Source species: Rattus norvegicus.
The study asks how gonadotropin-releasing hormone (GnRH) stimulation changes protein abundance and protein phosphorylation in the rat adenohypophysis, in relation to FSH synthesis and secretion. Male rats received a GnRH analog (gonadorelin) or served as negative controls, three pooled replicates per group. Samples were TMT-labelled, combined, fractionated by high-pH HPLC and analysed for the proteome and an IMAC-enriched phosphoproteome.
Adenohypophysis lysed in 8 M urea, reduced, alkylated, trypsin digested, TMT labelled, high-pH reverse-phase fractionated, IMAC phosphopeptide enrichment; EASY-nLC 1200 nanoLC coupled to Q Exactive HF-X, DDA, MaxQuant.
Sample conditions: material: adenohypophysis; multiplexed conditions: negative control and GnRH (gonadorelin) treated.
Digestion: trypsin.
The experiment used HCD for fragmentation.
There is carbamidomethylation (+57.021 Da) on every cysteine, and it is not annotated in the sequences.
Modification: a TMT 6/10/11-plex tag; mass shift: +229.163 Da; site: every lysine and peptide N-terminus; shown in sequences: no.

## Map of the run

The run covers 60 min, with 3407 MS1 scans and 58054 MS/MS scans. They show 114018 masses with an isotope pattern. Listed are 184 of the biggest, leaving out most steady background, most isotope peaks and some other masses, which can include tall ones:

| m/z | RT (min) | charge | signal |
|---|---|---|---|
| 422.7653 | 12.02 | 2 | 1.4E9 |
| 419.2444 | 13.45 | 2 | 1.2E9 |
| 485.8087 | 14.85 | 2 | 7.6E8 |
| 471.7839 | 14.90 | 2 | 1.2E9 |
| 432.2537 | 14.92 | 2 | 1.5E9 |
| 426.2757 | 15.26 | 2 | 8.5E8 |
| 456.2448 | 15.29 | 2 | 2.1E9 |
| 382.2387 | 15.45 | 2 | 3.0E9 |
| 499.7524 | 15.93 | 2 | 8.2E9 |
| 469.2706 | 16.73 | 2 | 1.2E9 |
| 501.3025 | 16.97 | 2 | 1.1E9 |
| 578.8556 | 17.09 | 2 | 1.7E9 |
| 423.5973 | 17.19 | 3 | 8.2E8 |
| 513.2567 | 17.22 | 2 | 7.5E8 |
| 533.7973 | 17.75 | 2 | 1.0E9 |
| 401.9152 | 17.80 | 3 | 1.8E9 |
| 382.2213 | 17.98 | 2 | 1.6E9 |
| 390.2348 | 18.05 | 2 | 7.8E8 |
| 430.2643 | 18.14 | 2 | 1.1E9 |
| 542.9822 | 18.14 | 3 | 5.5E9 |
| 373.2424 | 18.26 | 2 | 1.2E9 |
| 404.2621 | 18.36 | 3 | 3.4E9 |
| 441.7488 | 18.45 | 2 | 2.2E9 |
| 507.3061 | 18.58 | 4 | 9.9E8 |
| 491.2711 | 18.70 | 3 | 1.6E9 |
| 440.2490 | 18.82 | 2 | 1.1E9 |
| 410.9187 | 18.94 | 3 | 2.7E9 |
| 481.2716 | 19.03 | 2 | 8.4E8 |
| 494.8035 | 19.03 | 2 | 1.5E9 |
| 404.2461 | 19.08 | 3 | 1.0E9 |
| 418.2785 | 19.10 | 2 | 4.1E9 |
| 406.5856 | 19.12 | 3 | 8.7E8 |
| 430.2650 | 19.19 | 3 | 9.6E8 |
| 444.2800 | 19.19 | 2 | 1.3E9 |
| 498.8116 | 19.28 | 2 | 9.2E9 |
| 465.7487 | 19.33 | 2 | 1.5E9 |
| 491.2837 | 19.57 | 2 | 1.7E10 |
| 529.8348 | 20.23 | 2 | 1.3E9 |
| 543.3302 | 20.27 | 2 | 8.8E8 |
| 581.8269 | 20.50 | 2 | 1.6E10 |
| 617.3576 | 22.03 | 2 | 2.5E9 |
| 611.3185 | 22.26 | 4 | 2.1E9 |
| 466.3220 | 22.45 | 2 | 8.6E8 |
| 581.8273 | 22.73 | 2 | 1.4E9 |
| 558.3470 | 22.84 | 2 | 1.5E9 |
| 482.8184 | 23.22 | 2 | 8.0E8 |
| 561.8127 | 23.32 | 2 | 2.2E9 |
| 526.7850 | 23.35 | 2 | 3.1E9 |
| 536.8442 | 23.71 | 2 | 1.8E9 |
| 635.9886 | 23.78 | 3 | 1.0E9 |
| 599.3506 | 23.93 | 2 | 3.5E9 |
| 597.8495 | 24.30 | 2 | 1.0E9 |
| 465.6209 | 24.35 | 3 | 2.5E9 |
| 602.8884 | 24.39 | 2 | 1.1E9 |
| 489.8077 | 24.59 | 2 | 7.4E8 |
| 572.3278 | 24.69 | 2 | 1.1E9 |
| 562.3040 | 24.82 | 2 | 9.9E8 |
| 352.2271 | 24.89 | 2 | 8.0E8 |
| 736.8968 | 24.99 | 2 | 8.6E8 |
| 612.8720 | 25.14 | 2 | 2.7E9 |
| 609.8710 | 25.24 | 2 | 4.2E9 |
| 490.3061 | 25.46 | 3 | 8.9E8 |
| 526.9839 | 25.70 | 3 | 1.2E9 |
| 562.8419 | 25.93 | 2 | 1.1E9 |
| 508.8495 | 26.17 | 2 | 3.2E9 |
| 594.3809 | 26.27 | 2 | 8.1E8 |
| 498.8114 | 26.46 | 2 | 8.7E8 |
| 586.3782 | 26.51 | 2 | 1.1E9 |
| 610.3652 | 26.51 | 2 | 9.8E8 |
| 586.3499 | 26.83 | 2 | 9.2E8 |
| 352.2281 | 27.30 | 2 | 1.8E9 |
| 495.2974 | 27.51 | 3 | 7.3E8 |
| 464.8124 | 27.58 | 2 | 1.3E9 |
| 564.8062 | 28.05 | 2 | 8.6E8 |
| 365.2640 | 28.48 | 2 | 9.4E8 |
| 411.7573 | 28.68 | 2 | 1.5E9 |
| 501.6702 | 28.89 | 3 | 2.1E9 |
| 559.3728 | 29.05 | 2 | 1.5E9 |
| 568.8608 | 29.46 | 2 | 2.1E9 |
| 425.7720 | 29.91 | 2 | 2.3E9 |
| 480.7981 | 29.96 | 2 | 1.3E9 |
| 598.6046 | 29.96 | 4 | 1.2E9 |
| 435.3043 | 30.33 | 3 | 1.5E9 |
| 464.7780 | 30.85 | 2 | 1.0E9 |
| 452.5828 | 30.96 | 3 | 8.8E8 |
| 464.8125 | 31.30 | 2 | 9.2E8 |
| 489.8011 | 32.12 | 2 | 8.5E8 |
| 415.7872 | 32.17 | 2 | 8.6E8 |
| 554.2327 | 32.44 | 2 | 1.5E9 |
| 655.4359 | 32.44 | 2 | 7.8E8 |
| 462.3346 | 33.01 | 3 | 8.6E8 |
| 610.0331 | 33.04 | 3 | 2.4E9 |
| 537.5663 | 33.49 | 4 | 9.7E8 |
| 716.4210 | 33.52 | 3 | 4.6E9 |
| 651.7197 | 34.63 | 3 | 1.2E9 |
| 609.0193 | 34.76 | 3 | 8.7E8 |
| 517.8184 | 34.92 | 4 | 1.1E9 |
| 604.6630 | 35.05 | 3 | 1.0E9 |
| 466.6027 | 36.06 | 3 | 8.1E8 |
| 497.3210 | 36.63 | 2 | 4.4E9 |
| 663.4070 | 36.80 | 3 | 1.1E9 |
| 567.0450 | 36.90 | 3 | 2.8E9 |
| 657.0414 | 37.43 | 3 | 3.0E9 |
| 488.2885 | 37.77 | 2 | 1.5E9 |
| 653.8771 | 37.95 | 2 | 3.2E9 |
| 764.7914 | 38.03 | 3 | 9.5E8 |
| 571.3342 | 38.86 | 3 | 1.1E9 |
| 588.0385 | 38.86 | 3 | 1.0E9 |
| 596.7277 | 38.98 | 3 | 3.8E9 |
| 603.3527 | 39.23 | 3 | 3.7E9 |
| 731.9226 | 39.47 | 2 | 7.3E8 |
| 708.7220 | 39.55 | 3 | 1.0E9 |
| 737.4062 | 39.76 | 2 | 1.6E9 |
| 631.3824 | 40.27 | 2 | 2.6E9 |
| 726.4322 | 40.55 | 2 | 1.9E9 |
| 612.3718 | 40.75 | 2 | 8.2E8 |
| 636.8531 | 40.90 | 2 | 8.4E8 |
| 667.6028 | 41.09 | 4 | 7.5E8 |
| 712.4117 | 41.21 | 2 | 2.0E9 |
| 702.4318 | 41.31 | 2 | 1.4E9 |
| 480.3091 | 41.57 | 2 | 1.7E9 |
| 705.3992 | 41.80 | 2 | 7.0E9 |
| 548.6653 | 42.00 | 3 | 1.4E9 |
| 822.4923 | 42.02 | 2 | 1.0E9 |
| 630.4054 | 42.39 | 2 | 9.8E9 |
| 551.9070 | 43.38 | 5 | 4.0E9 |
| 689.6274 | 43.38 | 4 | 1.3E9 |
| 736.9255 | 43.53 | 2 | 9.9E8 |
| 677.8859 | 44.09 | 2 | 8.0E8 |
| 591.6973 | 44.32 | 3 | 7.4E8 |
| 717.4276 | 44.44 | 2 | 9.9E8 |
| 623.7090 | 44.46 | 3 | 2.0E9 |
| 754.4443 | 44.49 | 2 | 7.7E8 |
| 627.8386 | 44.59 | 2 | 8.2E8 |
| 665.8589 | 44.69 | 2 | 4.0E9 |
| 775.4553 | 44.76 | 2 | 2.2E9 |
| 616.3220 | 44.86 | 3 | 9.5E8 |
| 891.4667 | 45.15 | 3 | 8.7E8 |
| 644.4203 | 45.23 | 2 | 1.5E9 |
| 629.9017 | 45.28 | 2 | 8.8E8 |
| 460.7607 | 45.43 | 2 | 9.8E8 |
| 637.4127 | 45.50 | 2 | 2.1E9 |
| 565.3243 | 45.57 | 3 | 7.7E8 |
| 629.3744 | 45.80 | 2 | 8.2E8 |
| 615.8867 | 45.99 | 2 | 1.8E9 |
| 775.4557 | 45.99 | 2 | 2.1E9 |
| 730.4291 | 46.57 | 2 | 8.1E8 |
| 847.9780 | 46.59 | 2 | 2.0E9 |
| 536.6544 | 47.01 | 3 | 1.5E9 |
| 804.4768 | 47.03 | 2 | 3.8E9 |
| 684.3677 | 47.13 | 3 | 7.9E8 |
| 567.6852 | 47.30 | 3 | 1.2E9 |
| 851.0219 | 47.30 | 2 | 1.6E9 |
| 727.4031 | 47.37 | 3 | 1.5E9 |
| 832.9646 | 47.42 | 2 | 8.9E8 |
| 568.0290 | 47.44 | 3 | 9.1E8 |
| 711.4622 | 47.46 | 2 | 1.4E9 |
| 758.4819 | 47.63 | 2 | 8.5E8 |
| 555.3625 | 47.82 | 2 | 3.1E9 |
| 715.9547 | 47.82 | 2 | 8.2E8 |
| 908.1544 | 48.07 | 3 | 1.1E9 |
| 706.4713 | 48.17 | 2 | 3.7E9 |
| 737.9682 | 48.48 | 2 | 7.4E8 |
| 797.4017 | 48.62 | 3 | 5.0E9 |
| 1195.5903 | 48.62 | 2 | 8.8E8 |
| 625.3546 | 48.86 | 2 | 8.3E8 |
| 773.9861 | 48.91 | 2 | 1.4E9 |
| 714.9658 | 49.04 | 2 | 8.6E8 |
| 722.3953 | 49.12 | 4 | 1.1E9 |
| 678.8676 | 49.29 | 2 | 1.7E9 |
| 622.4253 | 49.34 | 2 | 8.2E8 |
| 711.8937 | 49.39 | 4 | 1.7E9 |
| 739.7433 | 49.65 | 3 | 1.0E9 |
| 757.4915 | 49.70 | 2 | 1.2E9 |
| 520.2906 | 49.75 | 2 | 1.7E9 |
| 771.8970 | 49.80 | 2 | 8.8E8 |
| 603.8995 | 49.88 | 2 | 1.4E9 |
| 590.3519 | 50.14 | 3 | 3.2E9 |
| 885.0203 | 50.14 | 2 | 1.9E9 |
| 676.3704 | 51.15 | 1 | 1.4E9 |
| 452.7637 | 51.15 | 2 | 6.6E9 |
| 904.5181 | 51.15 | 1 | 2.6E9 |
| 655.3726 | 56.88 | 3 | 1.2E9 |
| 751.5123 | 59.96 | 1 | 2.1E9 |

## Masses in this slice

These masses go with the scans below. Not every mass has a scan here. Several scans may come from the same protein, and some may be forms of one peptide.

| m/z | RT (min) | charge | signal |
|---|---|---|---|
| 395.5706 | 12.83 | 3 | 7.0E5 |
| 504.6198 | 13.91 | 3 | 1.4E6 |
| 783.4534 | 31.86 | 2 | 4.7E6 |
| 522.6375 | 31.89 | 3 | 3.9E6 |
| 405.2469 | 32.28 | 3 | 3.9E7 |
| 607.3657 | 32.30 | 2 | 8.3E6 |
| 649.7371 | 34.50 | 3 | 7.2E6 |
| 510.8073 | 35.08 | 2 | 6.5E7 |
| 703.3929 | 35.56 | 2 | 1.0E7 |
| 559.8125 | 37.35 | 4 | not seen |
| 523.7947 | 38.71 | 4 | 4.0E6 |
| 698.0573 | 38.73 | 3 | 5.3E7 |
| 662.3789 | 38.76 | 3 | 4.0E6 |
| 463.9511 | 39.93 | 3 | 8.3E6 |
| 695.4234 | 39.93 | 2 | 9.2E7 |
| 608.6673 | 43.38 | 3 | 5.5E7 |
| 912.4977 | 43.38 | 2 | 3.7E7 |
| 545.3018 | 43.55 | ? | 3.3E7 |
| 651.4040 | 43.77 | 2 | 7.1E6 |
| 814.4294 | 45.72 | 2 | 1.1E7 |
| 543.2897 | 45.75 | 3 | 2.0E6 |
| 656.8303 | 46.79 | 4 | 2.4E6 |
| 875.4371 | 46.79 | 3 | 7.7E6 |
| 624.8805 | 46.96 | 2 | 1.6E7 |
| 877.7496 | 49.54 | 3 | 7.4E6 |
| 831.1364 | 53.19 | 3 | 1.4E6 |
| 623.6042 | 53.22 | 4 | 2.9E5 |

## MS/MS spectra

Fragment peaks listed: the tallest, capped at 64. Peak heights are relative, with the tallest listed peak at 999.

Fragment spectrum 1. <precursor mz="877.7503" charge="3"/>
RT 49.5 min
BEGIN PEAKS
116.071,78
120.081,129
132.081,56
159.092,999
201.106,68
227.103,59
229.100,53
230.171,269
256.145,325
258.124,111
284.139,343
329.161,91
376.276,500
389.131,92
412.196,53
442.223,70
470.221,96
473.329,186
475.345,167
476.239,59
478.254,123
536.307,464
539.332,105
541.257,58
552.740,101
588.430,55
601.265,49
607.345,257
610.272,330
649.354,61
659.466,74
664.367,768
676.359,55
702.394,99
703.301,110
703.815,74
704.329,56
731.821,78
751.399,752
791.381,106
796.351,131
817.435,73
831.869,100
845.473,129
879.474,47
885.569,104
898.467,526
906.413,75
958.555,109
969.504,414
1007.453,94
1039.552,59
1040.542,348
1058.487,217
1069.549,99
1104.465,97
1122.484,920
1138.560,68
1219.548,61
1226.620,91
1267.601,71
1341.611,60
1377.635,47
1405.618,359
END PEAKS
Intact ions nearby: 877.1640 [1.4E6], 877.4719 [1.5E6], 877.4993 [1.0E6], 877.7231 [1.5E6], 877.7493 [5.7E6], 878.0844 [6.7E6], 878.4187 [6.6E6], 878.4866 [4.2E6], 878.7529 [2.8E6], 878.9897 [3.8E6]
Proposed peptide: M[+15.9949]TPTDDTDPWWAAFSGACK (confidence 0.99)
Source protein: Aminoacylase-1A (Acy1a, Q6AYS7) (or a close relative)
Fragment ions: 120.081 immonium F, 159.092 immonium W, 230.171 cleaved tag, 256.145 internal PW-CO, 258.124 internal WA, 284.139 internal PW, 329.161 internal WAA, 376.276 y1, 470.221 internal PWW, 478.254 b2, 536.307 y2, 541.257 internal PWWA, 607.345 y3, 664.367 y4, 676.359 b4, 751.399 y5, 791.381 b5, 898.467 y6, 906.413 b6, 969.504 y7, 1007.453 b7, 1040.542 y8, 1058.487 b8-CH4SO, 1104.465 b8-H2O, 1122.484 b8, 1219.548 b9, 1226.620 y9, 1341.611 b10-CH4SO, 1405.618 b10

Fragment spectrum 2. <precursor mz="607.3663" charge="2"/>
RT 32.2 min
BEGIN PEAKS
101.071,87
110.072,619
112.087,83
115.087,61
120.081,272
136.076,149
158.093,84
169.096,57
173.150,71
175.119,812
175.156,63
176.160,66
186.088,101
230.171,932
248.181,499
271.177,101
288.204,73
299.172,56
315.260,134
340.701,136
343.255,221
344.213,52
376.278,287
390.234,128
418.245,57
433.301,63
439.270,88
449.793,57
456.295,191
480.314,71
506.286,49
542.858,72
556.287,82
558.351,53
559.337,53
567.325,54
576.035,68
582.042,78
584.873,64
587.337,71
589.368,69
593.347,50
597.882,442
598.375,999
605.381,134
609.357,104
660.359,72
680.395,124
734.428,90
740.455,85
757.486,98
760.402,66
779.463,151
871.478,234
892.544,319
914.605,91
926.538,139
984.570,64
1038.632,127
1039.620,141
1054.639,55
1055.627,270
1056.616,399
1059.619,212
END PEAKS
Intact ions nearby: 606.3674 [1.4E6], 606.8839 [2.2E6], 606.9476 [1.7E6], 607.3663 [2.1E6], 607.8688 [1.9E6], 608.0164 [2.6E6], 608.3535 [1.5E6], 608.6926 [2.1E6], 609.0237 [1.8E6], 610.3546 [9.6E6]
Proposed peptide: LHEAVFLR (confidence 0.99)
Source protein: Aminoacylase-1A (Acy1a, Q6AYS7) (or a close relative)
Fragment ions: 110.072 immonium H, 112.087 immonium R-NH3, 120.081 immonium F, 158.093 y1-NH3, 175.119 y1, 230.171 cleaved tag, 271.177 y2-NH3, 288.204 y2, 315.260 a1, 340.701 b4²⁺, 343.255 b1, 390.234 b5²⁺, 418.245 y3-NH3, 480.314 b2, 605.381 y5, 609.357 b3, 680.395 b4, 734.428 y6, 779.463 b5, 871.478 y7, 926.538 b6, 1039.620 b7

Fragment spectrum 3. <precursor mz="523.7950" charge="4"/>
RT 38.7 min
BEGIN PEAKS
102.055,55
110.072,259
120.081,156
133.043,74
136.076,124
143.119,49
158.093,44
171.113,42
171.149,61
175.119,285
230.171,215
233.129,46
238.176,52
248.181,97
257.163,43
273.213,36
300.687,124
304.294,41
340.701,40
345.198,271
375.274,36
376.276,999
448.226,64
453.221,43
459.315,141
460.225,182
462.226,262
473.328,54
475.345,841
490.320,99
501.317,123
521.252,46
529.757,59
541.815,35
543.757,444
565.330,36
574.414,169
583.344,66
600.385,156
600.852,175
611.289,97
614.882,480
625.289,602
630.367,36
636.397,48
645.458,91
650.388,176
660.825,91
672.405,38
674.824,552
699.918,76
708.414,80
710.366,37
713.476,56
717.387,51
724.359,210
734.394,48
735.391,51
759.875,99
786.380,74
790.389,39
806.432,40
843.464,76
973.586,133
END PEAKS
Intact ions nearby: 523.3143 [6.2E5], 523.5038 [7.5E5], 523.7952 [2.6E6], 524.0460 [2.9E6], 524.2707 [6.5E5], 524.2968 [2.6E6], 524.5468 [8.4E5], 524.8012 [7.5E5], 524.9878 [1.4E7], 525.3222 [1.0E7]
Proposed peptide: DDPQTHYYVVAVVK (confidence 0.99)
Source protein: Inhibitor of carbonic anhydrase (Inhca, A0ABK0LXQ3)
Fragment ions: 110.072 immonium H, 136.076 immonium Y, 143.119 internal VA-CO, 171.113 internal VA, 230.171 cleaved tag, 238.176 y2²⁺, 345.198 b1, 376.276 y1, 453.221 b6-H2O²⁺, 460.225 b2, 462.226 b6²⁺, 475.345 y2, 543.757 b7²⁺, 574.414 y3, 625.289 b8²⁺, 674.824 b9²⁺, 724.359 b10²⁺, 759.875 b11²⁺, 786.380 b5

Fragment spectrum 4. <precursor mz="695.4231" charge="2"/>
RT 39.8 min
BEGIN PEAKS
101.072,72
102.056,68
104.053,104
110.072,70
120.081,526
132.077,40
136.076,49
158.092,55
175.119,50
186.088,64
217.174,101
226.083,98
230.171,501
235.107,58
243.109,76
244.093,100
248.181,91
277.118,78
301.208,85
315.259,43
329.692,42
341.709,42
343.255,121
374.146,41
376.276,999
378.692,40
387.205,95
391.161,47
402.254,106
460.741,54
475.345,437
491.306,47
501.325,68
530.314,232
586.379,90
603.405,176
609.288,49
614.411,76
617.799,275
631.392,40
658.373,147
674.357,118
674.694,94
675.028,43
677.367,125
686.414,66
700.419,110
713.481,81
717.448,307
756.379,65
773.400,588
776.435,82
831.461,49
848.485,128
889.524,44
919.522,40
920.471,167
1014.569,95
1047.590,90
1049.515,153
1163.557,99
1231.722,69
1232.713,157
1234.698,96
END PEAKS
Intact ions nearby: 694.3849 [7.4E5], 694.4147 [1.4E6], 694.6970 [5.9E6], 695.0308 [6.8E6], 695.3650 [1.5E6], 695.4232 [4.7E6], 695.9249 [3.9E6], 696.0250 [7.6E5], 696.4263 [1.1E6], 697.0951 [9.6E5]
Proposed peptide: LGTLVGEDK (confidence 0.99)
Source protein: NADH dehydrogenase [ubiquinone] 1 alpha subcomplex subunit 12 (Ndufa12, F1LXA0)
Fragment ions: 102.056 immonium E, 230.171 cleaved tag, 315.259 a1, 343.255 b1, 376.276 y1, 491.306 y2, 501.325 b3, 614.411 b4, 677.367 y4, 686.414 precursor-H2O²⁺, 713.481 b5, 776.435 y5, 889.524 y6, 1014.569 b8, 1047.590 y8
Probably mixed in: ATQQDFENAMNQVK (3+), giving 402.254 b2, 475.345 y2, 530.314 b3, 603.405 y3, 658.373 b4, 717.448 y4, 773.400 b5, 848.485 y5, 919.522 y6, 920.471 b6, 1049.515 b7, 1163.557 b8

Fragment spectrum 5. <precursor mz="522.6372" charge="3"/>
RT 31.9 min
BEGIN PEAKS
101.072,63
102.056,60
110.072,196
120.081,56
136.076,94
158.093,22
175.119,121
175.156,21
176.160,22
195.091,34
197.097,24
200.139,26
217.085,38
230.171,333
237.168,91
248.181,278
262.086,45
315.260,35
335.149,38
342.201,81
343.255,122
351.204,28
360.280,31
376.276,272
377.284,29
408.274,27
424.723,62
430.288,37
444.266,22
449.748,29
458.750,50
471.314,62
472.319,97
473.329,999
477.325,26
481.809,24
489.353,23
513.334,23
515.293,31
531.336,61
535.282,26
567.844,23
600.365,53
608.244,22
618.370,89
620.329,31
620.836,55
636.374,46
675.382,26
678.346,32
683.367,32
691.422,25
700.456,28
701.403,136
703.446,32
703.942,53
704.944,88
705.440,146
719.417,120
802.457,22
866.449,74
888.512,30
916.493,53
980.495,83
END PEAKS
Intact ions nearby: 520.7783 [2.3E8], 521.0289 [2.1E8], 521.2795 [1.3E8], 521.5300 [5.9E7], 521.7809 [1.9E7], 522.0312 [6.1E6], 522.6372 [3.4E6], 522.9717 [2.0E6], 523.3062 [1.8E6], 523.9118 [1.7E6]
Proposed peptide: LSTSTM[+15.9949]NLPK (confidence 0.99)
Source protein: MAP7 domain-containing protein 2 (Map7d2, D4A4L4)
Fragment ions: 230.171 cleaved tag, 237.168 y2²⁺, 262.086 internal M[+15.9949]N, 315.260 a1, 343.255 b1, 376.276 y1, 430.288 b2, 473.329 y2, 531.336 b3, 618.370 b4, 691.422 a5, 700.456 y4, 701.403 b5-H2O, 719.417 b5, 802.457 b6-CH4SO, 866.449 b6, 916.493 b7-CH4SO, 980.495 b7

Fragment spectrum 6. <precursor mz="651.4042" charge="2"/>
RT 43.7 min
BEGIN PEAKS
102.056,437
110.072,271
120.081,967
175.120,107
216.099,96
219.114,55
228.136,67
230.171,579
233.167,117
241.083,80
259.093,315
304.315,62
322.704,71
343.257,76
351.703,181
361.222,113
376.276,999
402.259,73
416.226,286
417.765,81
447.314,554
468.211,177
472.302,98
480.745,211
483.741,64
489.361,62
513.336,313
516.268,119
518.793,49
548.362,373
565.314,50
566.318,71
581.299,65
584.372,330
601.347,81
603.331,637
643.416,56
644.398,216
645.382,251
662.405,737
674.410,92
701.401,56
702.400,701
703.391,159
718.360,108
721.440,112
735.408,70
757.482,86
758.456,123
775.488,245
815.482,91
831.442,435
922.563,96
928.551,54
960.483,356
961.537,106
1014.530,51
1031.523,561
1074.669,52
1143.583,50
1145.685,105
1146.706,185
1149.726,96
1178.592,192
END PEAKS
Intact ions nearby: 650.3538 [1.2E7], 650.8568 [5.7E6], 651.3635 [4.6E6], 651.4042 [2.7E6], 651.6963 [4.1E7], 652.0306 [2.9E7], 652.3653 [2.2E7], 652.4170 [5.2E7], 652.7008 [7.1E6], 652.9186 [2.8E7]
Proposed peptide: no reliable match

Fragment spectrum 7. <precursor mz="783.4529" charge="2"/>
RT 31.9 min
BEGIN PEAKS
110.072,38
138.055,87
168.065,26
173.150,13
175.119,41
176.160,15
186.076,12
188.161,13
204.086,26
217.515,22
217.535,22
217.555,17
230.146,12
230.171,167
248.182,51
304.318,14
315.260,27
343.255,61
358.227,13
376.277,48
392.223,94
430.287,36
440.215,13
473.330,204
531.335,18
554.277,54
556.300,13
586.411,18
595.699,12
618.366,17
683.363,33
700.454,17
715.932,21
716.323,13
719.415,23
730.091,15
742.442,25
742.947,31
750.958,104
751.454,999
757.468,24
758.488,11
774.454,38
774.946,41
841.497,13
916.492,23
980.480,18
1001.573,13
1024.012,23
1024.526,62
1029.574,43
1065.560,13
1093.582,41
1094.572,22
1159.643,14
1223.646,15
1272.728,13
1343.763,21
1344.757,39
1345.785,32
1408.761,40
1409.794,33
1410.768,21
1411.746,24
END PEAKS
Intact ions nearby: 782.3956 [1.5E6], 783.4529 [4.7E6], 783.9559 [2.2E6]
Same neutral mass as scan 5, in a different charge state and at about the same time. The peaks in common include that scan's b1, b2, b3, b4, b5, y1, y2 and y4.
Proposed peptide: LSTSTM[+15.9949]NLPK (confidence 0.99)
Source protein: MAP7 domain-containing protein 2 (Map7d2, D4A4L4)
Fragment ions: 230.171 cleaved tag, 315.260 a1, 343.255 b1, 376.277 y1, 430.287 b2, 473.330 y2, 531.335 b3, 586.411 y3, 618.366 b4, 700.454 y4, 719.415 b5, 751.454 precursor-CH4SO²⁺, 774.454 precursor-H2O²⁺, 774.946 precursor-NH3²⁺, 916.492 b7-CH4SO, 1029.574 b8-CH4SO, 1093.582 b8, 1223.646 y9

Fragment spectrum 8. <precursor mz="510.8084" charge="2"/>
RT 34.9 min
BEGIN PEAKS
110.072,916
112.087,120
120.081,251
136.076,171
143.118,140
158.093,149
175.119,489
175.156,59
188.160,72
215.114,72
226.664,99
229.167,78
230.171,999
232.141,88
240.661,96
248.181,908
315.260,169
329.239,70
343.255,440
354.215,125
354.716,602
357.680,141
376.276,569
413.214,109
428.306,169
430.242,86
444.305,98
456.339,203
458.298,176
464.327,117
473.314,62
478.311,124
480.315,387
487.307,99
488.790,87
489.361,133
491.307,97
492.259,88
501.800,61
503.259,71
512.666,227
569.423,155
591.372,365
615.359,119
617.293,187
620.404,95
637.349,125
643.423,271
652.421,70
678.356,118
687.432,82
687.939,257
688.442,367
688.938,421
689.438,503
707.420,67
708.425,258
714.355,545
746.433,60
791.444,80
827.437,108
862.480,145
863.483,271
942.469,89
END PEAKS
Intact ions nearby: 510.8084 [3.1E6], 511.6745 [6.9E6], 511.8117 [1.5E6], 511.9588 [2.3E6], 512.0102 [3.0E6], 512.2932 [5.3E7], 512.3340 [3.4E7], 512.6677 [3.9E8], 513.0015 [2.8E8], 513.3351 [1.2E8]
Proposed peptide: LTFPTGR (confidence 0.99)
Source protein: Putative phospholipase B-like 2 (Plbd2, Q4QQW8)
Fragment ions: 112.087 immonium R-NH3, 120.081 immonium F, 158.093 y1-NH3, 175.119 y1, 215.114 y2-NH3, 230.171 cleaved tag, 232.141 y2, 315.260 a1, 343.255 b1, 413.214 y4-NH3, 430.242 y4, 444.305 b2, 501.800 precursor-H2O²⁺, 591.372 b3, 678.356 y6

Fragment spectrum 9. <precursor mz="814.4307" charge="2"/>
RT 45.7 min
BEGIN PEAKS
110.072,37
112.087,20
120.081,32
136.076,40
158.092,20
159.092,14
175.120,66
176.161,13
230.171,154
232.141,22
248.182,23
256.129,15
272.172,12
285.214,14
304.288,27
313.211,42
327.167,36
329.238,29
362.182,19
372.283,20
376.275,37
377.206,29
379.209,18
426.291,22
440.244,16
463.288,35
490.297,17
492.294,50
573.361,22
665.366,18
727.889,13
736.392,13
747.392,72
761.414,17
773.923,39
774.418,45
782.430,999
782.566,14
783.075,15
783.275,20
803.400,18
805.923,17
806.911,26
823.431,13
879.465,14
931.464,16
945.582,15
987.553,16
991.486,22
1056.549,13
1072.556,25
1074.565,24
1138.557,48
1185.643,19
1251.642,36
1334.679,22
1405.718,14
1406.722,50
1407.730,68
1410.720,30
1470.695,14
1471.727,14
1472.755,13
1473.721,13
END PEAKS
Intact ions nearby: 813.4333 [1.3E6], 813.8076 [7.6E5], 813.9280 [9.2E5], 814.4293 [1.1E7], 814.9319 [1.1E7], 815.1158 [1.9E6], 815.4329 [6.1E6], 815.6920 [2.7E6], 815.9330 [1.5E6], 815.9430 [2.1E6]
Proposed peptide: M[+15.9949]LFNQQELFGR (confidence 0.99)
Source protein: Inhibitor of carbonic anhydrase (Inhca, A0ABK0LXQ3)
Fragment ions: 112.087 immonium R-NH3, 120.081 immonium F, 158.092 y1-NH3, 175.120 y1, 230.171 cleaved tag, 232.141 y2, 362.182 y3-NH3, 377.206 b1, 379.209 y3, 426.291 b2-CH4SO, 490.297 b2, 492.294 y4, 573.361 b3-CH4SO, 782.430 precursor-CH4SO²⁺, 805.923 precursor-NH3²⁺, 879.465 b5, 991.486 y8, 1138.557 y9, 1185.643 b8-CH4SO, 1251.642 y10

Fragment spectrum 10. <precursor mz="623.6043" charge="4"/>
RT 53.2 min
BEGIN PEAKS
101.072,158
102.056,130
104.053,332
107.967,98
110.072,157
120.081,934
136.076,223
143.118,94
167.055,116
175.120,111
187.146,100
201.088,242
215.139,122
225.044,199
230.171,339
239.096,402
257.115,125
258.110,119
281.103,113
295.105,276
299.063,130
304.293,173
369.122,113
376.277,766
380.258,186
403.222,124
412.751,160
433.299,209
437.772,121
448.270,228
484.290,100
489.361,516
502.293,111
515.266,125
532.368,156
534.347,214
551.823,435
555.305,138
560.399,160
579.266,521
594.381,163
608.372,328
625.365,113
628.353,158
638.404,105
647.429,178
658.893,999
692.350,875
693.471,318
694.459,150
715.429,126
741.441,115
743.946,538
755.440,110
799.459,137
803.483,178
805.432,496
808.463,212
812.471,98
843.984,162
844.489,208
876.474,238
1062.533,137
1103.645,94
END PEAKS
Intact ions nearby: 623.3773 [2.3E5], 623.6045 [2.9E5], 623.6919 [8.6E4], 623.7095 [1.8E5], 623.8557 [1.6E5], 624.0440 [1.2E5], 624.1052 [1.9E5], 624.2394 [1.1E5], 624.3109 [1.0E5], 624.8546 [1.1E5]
Proposed peptide: M[+15.9949]SDILAEGITIVEDINKR (confidence 0.99)
Source protein: Syntaxin-binding protein 2 (Stxbp2, Q62753)
Fragment ions: 102.056 immonium E, 104.053 immonium M, 175.120 y1, 187.146 internal IT-CO, 201.088 internal AE, 215.139 internal IT, 230.171 cleaved tag, 258.110 internal AEG, 380.258 y4²⁺, 437.772 y5²⁺, 502.293 y6²⁺, 515.266 b3-CH4SO, 532.368 y2, 551.823 y7²⁺, 579.266 b3, 608.372 y8²⁺, 628.353 b4-CH4SO, 658.893 y9²⁺, 692.350 b4, 715.429 y10²⁺, 741.441 b5-CH4SO, 743.946 y11²⁺, 799.459 y12-H2O²⁺, 805.432 b5, 808.463 y12²⁺, 812.471 b6-CH4SO, 843.984 y13²⁺, 844.489 y13²⁺ M+1, 876.474 b6, 1062.533 b8

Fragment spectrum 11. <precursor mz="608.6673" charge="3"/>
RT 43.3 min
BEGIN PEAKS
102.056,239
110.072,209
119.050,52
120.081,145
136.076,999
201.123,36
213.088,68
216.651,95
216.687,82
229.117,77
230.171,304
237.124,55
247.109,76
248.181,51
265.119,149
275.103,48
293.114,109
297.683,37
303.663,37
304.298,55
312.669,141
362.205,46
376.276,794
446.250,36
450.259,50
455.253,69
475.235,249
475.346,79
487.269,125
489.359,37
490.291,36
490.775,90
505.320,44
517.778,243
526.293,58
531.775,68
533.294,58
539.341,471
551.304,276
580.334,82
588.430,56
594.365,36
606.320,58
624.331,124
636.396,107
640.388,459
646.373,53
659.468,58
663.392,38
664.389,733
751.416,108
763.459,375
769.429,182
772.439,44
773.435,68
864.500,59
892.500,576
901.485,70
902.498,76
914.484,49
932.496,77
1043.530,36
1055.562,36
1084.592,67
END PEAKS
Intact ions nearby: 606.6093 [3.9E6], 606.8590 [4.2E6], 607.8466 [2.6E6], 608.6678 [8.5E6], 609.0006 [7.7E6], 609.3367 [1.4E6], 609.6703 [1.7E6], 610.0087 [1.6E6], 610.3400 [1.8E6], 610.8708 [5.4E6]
Proposed peptide: GYTLVEYETYK (confidence 0.99)
Source protein: RNA-binding protein 8A (Rbm8a, Q27W01)
Fragment ions: 102.056 immonium E, 136.076 immonium Y, 201.123 internal VE-CO, 229.117 internal VE, 230.171 cleaved tag, 237.124 internal YT-CO, 247.109 internal YT-H2O, 265.119 internal YT, 275.103 internal EY-H2O, 293.114 internal EY, 376.276 y1, 450.259 b2, 533.294 b3-H2O, 539.341 y2, 551.304 b3, 636.396 a4, 640.388 y3, 646.373 b4-H2O, 664.389 b4, 751.416 y4-H2O, 763.459 b5, 769.429 y4, 864.500 a6, 892.500 b6, 914.484 y5-H2O, 932.496 y5, 1043.530 y6-H2O, 1055.562 b7

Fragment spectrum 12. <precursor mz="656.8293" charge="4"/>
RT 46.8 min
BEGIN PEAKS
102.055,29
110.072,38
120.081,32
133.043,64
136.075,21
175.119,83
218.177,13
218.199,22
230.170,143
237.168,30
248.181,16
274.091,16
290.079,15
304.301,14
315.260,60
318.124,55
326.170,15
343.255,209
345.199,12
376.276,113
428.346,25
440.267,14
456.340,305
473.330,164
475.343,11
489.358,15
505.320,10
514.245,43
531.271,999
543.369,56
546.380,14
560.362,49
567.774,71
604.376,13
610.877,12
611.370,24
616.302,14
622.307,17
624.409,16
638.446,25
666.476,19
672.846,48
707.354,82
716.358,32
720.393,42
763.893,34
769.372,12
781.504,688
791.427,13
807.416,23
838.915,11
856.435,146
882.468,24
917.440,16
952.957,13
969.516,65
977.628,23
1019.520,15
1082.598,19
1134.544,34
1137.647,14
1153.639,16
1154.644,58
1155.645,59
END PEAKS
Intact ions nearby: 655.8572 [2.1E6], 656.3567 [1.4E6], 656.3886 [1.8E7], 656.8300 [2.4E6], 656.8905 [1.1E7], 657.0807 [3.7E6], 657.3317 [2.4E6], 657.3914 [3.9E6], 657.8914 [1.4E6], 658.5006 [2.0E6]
Proposed peptide: YNDFLHDPLSLCEACSPK (confidence 0.99)
Source protein: Putative phospholipase B-like 2 (Plbd2, Q4QQW8)
Fragment ions: 102.055 immonium E, 110.072 immonium H, 120.081 immonium F, 133.043 immonium C(cam), 136.075 immonium Y, 230.170 cleaved tag, 237.168 y2²⁺, 326.170 internal DPL, 376.276 y1, 473.330 y2, 560.362 y3, 567.774 b7²⁺, 616.302 b8²⁺, 622.307 b3, 672.846 b9²⁺, 707.354 b10-H2O²⁺, 716.358 b10²⁺, 720.393 y4, 763.893 b11-H2O²⁺, 769.372 b4, 791.427 y5, 917.440 b13²⁺, 952.957 b14²⁺, 1019.520 b6, 1134.544 b7

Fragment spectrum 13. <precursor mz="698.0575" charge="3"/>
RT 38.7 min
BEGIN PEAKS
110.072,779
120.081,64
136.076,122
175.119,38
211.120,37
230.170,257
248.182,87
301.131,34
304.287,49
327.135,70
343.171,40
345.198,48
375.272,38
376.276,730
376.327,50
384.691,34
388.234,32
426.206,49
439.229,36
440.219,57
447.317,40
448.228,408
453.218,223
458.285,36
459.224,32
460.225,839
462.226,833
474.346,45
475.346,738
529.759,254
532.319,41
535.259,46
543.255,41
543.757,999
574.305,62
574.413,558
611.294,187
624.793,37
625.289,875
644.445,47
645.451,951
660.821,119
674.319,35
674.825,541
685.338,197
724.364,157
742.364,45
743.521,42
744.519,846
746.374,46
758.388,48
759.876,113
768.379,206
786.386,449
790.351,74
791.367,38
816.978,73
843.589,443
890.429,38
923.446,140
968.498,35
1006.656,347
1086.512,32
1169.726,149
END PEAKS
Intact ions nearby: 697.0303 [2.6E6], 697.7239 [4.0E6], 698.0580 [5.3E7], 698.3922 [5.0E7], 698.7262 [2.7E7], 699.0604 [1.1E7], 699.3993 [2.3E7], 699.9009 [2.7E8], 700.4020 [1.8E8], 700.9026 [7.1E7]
Same neutral mass as scan 3, at another charge and at about the same time. Shared peaks include scan 3's b7²⁺, b8²⁺, b9²⁺, b10²⁺, b11²⁺, y1, y2 and y3.
Proposed peptide: DDPQTHYYVVAVVK (confidence 0.99)
Source protein: Inhibitor of carbonic anhydrase (Inhca, A0ABK0LXQ3)
Fragment ions: 110.072 immonium H, 136.076 immonium Y, 230.170 cleaved tag, 301.131 internal HY, 327.135 internal YY, 345.198 b1, 376.276 y1, 426.206 internal YYV, 453.218 b6-H2O²⁺, 460.225 b2, 462.226 b6²⁺, 475.346 y2, 543.757 b7²⁺, 574.413 y3, 625.289 b8²⁺, 645.451 y4, 674.825 b9²⁺, 685.338 b4, 724.364 b10²⁺, 744.519 y5, 758.388 a5, 759.876 b11²⁺, 768.379 b5-H2O, 786.386 b5, 790.351 internal PQTHYY, 816.978 y12²⁺, 843.589 y6, 923.446 b6, 1006.656 y7, 1086.512 b7, 1169.726 y8

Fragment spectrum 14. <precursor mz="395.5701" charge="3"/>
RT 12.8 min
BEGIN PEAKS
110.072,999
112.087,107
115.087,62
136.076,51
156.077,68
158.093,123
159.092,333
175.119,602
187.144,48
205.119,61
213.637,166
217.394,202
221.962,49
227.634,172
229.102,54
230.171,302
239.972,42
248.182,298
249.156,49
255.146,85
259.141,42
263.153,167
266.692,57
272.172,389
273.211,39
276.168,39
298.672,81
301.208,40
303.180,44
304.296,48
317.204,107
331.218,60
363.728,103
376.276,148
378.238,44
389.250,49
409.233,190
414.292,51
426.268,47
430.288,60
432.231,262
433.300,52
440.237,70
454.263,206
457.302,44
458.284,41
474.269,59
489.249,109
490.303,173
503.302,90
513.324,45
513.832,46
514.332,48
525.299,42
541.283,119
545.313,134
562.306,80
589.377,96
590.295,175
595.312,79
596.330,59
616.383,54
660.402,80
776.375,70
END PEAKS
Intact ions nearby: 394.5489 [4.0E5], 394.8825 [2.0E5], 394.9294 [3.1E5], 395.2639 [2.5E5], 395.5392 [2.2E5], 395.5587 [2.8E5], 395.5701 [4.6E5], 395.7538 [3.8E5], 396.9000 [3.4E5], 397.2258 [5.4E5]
Proposed peptide: SHAAVTITR (confidence 0.99)
Source protein: ATP binding cassette subfamily A member 8 (Abca8, A0ABK0L139)
Fragment ions: 110.072 immonium H, 112.087 immonium R-NH3, 158.093 y1-NH3, 175.119 y1, 227.634 b2²⁺, 230.171 cleaved tag, 259.141 y2-NH3, 263.153 b3²⁺, 276.168 y2, 298.672 b4²⁺, 317.204 b1, 389.250 y3, 426.268 a2, 454.263 b2, 490.303 y4, 525.299 b3, 589.377 y5, 596.330 b4, 660.402 y6
Probably mixed in: SDGTWHPR (3+), giving 272.172 y2, 409.233 y3, 432.231 b2, 489.249 b3, 595.312 y4, 776.375 b5

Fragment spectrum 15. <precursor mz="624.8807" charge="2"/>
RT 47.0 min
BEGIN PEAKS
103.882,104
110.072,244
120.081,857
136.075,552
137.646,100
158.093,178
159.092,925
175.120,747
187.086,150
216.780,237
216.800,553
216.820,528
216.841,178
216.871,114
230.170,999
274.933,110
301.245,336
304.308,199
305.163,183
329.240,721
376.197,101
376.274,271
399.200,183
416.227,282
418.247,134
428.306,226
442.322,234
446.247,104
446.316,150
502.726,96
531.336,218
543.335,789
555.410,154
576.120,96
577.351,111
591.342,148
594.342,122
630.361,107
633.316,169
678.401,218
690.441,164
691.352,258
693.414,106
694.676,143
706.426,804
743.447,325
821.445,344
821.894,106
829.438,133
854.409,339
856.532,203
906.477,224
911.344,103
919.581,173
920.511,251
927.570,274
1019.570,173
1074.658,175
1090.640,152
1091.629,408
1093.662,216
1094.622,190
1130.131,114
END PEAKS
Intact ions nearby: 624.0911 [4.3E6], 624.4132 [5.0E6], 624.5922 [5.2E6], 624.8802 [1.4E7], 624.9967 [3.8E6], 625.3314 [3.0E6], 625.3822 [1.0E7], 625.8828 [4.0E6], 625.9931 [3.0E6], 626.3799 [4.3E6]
Proposed peptide: VVN[+0.9840]SILAFR (confidence 0.99)
Source protein: Aminoacylase-1A (Acy1a, Q6AYS7) (or a close relative)
Fragment ions: 120.081 immonium F, 158.093 y1-NH3, 175.120 y1, 230.170 cleaved tag, 301.245 a1, 305.163 y2-NH3, 329.240 b1, 376.197 y3-NH3, 428.306 b2, 543.335 b3, 630.361 b4, 706.426 y6, 743.447 b5, 821.445 y7, 856.532 b6, 920.511 y8, 927.570 b7, 1074.658 b8

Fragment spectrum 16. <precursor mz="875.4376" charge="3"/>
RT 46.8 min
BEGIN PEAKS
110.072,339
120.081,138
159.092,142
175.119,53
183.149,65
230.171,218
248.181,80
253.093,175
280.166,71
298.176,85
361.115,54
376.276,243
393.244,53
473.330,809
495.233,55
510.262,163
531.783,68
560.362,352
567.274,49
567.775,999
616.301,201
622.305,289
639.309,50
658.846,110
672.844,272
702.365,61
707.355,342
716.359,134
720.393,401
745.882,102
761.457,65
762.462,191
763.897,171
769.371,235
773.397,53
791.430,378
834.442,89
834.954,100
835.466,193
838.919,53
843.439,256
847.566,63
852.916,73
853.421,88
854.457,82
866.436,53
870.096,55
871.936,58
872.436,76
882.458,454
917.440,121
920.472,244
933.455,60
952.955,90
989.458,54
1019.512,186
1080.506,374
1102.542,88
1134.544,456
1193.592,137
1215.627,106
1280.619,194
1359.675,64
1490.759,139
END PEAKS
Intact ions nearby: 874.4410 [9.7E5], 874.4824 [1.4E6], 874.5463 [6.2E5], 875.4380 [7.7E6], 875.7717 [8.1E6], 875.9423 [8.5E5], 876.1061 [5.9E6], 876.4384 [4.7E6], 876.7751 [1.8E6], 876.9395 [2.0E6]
Same neutral mass as scan 12, in a different charge state and at about the same time. The peaks in common include scan 12's b10²⁺, b13²⁺, b14²⁺, y1, y2, y3, y4 and y5.
Proposed peptide: YNDFLHDPLSLCEACSPK (confidence 0.99)
Source protein: Putative phospholipase B-like 2 (Plbd2, Q4QQW8)
Fragment ions: 110.072 immonium H, 120.081 immonium F, 230.171 cleaved tag, 253.093 internal HD, 280.166 internal PLS-H2O, 298.176 internal PLS, 376.276 y1, 473.330 y2, 510.262 b6²⁺, 560.362 y3, 567.775 b7²⁺, 616.301 b8²⁺, 622.305 b3, 672.844 b9²⁺, 707.355 b10-H2O²⁺, 716.359 b10²⁺, 720.393 y4, 745.882 y11²⁺, 763.897 b11-H2O²⁺, 769.371 b4, 791.430 y5, 852.916 b12²⁺, 853.421 b12²⁺ M+1, 854.457 a5, 882.458 b5, 917.440 b13²⁺, 920.472 y6, 952.955 b14²⁺, 1019.512 b6, 1080.506 y7, 1134.544 b7, 1193.592 y8, 1280.619 y9, 1490.759 y11

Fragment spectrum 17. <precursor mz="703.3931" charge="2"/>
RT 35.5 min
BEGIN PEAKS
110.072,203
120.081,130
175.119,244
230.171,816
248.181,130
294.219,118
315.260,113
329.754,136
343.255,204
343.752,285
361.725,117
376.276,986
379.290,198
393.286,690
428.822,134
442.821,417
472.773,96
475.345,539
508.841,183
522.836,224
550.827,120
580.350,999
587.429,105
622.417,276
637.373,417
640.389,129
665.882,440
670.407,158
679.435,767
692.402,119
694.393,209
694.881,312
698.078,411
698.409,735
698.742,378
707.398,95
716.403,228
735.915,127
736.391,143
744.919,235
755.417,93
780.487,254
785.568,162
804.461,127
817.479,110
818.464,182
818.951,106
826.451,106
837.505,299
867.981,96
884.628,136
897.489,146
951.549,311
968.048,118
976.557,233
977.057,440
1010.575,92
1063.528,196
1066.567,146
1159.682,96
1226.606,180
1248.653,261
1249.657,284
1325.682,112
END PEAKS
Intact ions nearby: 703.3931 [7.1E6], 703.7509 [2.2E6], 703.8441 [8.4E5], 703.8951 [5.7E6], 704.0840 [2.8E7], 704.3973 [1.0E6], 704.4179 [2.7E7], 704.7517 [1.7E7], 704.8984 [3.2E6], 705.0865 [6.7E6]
Proposed peptide: LNNVFNTQAR (confidence 0.90)
Source protein: Sphingomyelin phosphodiesterase 3 (Smpd3, O35049)
Fragment ions: 120.081 immonium F, 175.119 y1, 230.171 cleaved tag, 315.260 a1, 343.255 b1, 670.407 b4, 694.393 precursor-H2O²⁺, 694.881 precursor-NH3²⁺, 817.479 b5, 1063.528 y9

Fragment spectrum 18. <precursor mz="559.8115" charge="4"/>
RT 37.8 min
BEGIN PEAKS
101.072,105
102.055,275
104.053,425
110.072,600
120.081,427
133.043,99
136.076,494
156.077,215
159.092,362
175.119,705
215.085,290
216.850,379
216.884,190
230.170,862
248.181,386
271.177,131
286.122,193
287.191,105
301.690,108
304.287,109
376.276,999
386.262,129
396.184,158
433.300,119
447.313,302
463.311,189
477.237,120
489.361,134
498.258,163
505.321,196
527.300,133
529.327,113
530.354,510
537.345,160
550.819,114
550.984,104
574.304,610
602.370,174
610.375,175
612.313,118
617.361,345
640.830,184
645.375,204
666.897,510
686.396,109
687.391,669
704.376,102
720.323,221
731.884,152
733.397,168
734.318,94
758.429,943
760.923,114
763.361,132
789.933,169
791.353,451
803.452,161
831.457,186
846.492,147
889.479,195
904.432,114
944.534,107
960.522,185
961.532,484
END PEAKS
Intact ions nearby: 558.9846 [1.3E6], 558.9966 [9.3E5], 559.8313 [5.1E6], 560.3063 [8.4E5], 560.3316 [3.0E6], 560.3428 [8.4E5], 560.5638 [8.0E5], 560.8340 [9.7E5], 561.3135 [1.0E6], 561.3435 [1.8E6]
Proposed peptide: SCENAIVCWKPGK (confidence 0.99)
Source protein: Polycomb protein EED (Eed, A0A8J8YPE2)
Fragment ions: 102.055 immonium E, 133.043 immonium C(cam), 159.092 immonium W, 230.170 cleaved tag, 376.276 y1, 433.300 y2, 477.237 b2, 530.354 y3, 537.345 y5²⁺, 617.361 y6²⁺, 666.897 y7²⁺, 704.376 internal CWK, 720.323 b4, 763.361 a5, 791.353 b5, 904.432 b6, 960.522 y12²⁺

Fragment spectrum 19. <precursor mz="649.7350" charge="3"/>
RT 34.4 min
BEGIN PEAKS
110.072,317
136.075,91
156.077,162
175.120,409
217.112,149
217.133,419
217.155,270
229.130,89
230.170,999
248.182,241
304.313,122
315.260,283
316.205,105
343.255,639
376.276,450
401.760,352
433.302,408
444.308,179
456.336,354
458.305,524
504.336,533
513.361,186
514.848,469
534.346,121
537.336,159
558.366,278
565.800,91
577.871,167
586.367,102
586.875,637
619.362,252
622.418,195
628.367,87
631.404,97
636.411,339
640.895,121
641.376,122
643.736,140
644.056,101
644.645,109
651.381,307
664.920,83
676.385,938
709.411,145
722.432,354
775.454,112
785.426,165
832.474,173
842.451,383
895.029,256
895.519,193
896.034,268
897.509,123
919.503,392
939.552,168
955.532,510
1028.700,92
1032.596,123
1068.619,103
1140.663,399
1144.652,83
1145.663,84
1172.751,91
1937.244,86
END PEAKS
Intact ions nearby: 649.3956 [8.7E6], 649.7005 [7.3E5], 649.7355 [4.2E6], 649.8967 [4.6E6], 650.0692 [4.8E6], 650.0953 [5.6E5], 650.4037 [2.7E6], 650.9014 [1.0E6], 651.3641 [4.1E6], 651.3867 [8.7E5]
Proposed peptide: KNTLLSGVGDAGK (confidence 0.99)
Source protein: MAP7 domain-containing protein 2 (Map7d2, D4A4L4)
Fragment ions: 217.155 y2²⁺, 230.170 cleaved tag, 376.276 y1, 401.760 b3²⁺, 433.302 y2, 458.305 b4²⁺, 504.336 y3, 514.848 b5²⁺, 558.366 b6²⁺, 577.871 b7-H2O²⁺, 586.875 b7²⁺, 619.362 y4, 636.411 b8²⁺, 643.736 precursor-H2O³⁺, 644.056 precursor-NH3³⁺, 664.920 b9²⁺, 676.385 y5, 722.432 b10²⁺, 775.454 y6, 832.474 y7, 919.503 y8, 1028.700 b5, 1032.596 y9, 1145.663 y10, 1172.751 b7
Probably mixed in: LLGPANSGIAR (2+), giving 175.120 y1, 456.336 b2, 513.361 b3, 785.426 y8, 842.451 y9, 939.552 b8, 955.532 y10

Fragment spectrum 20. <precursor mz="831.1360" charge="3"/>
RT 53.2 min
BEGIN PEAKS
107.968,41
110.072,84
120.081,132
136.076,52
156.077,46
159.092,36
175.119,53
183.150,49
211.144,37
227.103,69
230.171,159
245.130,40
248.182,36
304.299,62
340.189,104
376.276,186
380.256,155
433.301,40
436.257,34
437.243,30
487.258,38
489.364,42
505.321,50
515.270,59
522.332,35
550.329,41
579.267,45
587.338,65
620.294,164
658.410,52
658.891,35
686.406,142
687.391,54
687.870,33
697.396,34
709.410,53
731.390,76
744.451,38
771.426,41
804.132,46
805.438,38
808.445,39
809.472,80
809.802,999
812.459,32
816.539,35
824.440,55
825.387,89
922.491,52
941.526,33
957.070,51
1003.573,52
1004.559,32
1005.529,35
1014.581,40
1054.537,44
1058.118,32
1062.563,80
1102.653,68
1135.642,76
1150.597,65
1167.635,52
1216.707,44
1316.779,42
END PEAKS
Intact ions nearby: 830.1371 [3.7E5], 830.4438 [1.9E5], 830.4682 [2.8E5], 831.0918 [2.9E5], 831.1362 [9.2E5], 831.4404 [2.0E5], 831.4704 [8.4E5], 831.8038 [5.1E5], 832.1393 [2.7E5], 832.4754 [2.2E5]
The same neutral mass as scan 10, at another charge and at about the same time. Shared peaks include that scan's b3, b5, y1, y4²⁺ and y9²⁺.
Proposed peptide: M[+15.9949]SDILAEGITIVEDINKR (confidence 0.90)
Source protein: Syntaxin-binding protein 2 (Stxbp2, Q62753)
Fragment ions: 175.119 y1, 230.171 cleaved tag, 380.256 y4²⁺, 515.270 b3-CH4SO, 579.267 b3, 658.891 y9²⁺, 805.438 b5, 809.802 precursor-CH4SO³⁺, 957.070 y15²⁺, 1003.573 y6, 1005.529 b7, 1014.581 y16²⁺, 1058.118 y17²⁺, 1102.653 y7, 1316.779 y9

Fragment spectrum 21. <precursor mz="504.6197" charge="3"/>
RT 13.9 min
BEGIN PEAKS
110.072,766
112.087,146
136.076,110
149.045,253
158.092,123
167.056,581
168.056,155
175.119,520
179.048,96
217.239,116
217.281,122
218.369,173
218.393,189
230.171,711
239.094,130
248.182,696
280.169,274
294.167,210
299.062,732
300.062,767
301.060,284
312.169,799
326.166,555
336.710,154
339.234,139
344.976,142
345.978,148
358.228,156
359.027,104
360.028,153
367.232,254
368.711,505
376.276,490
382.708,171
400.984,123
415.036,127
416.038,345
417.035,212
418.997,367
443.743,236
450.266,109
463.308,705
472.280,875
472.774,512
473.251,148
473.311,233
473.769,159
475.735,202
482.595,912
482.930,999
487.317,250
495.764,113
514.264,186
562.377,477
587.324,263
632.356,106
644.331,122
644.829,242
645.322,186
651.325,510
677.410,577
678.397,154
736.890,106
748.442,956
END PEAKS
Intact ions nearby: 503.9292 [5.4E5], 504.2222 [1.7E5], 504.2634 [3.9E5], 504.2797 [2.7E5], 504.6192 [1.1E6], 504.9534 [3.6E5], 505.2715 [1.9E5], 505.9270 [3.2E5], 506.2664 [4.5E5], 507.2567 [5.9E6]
Proposed peptide: HM[+15.9949]HIADVSK (confidence 0.99)
Source protein: Syntaxin-binding protein 2 (Stxbp2, Q62753)
Fragment ions: 110.072 immonium H, 230.171 cleaved tag, 326.166 b3²⁺, 339.234 a1, 367.232 b1, 376.276 y1, 382.708 b4²⁺, 450.266 b2-CH4SO, 463.308 y2, 475.735 b6²⁺, 514.264 b2, 562.377 y3, 587.324 b3-CH4SO, 651.325 b3, 677.410 y4, 748.442 y5

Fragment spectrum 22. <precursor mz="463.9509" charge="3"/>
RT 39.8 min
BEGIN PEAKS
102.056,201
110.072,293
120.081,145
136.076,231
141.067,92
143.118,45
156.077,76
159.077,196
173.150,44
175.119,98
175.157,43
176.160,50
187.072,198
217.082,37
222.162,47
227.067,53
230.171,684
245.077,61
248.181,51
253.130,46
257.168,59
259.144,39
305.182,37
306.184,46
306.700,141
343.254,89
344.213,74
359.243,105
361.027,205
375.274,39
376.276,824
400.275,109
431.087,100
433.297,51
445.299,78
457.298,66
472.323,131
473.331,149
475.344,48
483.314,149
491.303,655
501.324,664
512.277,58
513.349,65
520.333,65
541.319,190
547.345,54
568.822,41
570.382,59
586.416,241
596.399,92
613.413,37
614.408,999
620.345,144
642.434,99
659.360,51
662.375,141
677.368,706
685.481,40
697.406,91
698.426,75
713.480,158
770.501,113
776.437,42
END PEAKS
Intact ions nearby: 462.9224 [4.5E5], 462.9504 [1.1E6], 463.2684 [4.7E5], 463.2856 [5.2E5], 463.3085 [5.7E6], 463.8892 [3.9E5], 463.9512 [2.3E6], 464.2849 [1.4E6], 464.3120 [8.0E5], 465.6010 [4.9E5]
The same neutral mass as scan 4, at another charge and at about the same time. The peaks in common include that scan's b1, b3, b4, b5, y1, y2, y4 and y5.
Proposed peptide: LGTLVGEDK (confidence 0.99)
Source protein: NADH dehydrogenase [ubiquinone] 1 alpha subcomplex subunit 12 (Ndufa12, F1LXA0)
Fragment ions: 102.056 immonium E, 141.067 internal GT-H2O, 159.077 internal GT, 187.072 internal GE, 217.082 internal ED-CO, 227.067 internal ED-H2O, 230.171 cleaved tag, 245.077 internal ED, 343.254 b1, 376.276 y1, 400.275 b2, 473.331 a3, 483.314 b3-H2O, 491.303 y2, 501.324 b3, 586.416 a4, 596.399 b4-H2O, 614.408 b4, 620.345 y3, 659.360 y4-H2O, 677.368 y4, 685.481 a5, 713.480 b5, 770.501 b6, 776.437 y5

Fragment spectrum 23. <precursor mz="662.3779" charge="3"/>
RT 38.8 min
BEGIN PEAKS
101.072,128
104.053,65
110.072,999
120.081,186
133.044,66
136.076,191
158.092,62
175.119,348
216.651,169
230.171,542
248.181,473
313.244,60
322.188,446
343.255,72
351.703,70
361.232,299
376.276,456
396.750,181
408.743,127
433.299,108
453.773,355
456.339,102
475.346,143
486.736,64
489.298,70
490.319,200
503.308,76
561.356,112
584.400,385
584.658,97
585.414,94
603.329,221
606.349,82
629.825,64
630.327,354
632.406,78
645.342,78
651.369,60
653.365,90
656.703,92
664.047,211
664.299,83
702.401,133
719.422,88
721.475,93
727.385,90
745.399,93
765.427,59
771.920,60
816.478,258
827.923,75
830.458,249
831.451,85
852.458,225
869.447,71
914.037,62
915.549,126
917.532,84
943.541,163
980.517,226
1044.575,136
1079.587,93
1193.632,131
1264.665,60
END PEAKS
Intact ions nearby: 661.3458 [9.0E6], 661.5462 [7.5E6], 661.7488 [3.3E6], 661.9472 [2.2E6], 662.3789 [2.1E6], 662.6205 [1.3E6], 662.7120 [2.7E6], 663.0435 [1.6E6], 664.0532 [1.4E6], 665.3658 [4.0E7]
Proposed peptide: LIQHANVQSYSNLIR (confidence 0.99)
Source protein: Syntaxin-binding protein 2 (Stxbp2, Q62753)
Fragment ions: 101.072 immonium Q, 110.072 immonium H, 136.076 immonium Y, 158.092 y1-NH3, 175.119 y1, 230.171 cleaved tag, 343.255 b1, 361.232 b4²⁺, 396.750 b5²⁺, 453.773 b6²⁺, 456.339 b2, 503.308 b7²⁺, 584.400 b3, 656.703 precursor-NH3³⁺, 727.385 b11-NH3²⁺, 765.427 y6, 852.458 y7, 980.517 y8, 1079.587 y9, 1193.632 y10, 1264.665 y11

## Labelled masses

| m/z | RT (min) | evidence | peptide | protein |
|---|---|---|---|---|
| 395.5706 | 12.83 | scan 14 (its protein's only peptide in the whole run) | SHAAVTITR | Abca8 (rests on one peptide) |
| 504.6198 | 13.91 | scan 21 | HM[+15.9949]HIADVSK | Stxbp2 |
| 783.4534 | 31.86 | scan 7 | LSTSTM[+15.9949]NLPK | Map7d2 |
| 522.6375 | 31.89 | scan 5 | LSTSTM[+15.9949]NLPK | Map7d2 |
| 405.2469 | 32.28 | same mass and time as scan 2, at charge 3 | LHEAVFLR | Acy1a (or a close relative) |
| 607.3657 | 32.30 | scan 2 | LHEAVFLR | Acy1a (or a close relative) |
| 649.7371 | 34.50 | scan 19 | KNTLLSGVGDAGK | Map7d2 |
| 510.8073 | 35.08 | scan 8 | LTFPTGR | Plbd2 |
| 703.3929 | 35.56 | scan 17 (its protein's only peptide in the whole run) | LNNVFNTQAR | Smpd3 (rests on one peptide) |
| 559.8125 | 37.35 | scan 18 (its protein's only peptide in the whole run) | SCENAIVCWKPGK | Eed (rests on one peptide) |
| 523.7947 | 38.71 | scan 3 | DDPQTHYYVVAVVK | Inhca |
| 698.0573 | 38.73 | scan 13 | DDPQTHYYVVAVVK | Inhca |
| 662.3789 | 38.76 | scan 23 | LIQHANVQSYSNLIR | Stxbp2 |
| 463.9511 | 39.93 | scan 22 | LGTLVGEDK | Ndufa12 |
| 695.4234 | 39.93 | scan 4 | LGTLVGEDK | Ndufa12 |
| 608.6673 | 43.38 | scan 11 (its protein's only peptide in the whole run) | GYTLVEYETYK | Rbm8a (rests on one peptide) |
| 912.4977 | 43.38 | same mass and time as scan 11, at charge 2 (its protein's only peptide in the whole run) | GYTLVEYETYK | Rbm8a (rests on one peptide) |
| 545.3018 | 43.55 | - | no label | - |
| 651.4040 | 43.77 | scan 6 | no label | - |
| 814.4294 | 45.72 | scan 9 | M[+15.9949]LFNQQELFGR | Inhca |
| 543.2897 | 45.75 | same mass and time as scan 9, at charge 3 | M[+15.9949]LFNQQELFGR | Inhca |
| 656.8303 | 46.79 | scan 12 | YNDFLHDPLSLCEACSPK | Plbd2 |
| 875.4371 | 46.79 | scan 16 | YNDFLHDPLSLCEACSPK | Plbd2 |
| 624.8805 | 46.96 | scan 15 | VVN[+0.9840]SILAFR | Acy1a (or a close relative) |
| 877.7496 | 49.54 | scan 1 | M[+15.9949]TPTDDTDPWWAAFSGACK | Acy1a (or a close relative) |
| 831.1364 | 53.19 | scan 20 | M[+15.9949]SDILAEGITIVEDINKR | Stxbp2 |
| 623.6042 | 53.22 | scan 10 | M[+15.9949]SDILAEGITIVEDINKR | Stxbp2 |

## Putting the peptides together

- Scans 1, 2 and 15: 3 peptides of Aminoacylase-1A (Acy1a, Q6AYS7). These scans cover residues 222-230, 314-332 and 379-386 of its 408 residues. Each could also come from a close relative.
- Scans 3, 9 and 13: 2 peptides of Inhibitor of carbonic anhydrase (Inhca, A0ABK0LXQ3). These scans cover residues 216-229 and 730-740 of its 808 residues.
- Scans 5, 7 and 19: 2 peptides of MAP7 domain-containing protein 2 (Map7d2, D4A4L4). These scans cover residues 203-212 and 257-269 of its 763 residues.
- Scans 8, 12 and 16: 2 peptides of Putative phospholipase B-like 2 (Plbd2, Q4QQW8). These scans cover residues 196-202 and 477-494 of its 585 residues.
- Scans 10, 20, 21 and 23: 3 peptides of Syntaxin-binding protein 2 (Stxbp2, Q62753). These scans cover residues 47-64, 293-301 and 425-439 of its 594 residues.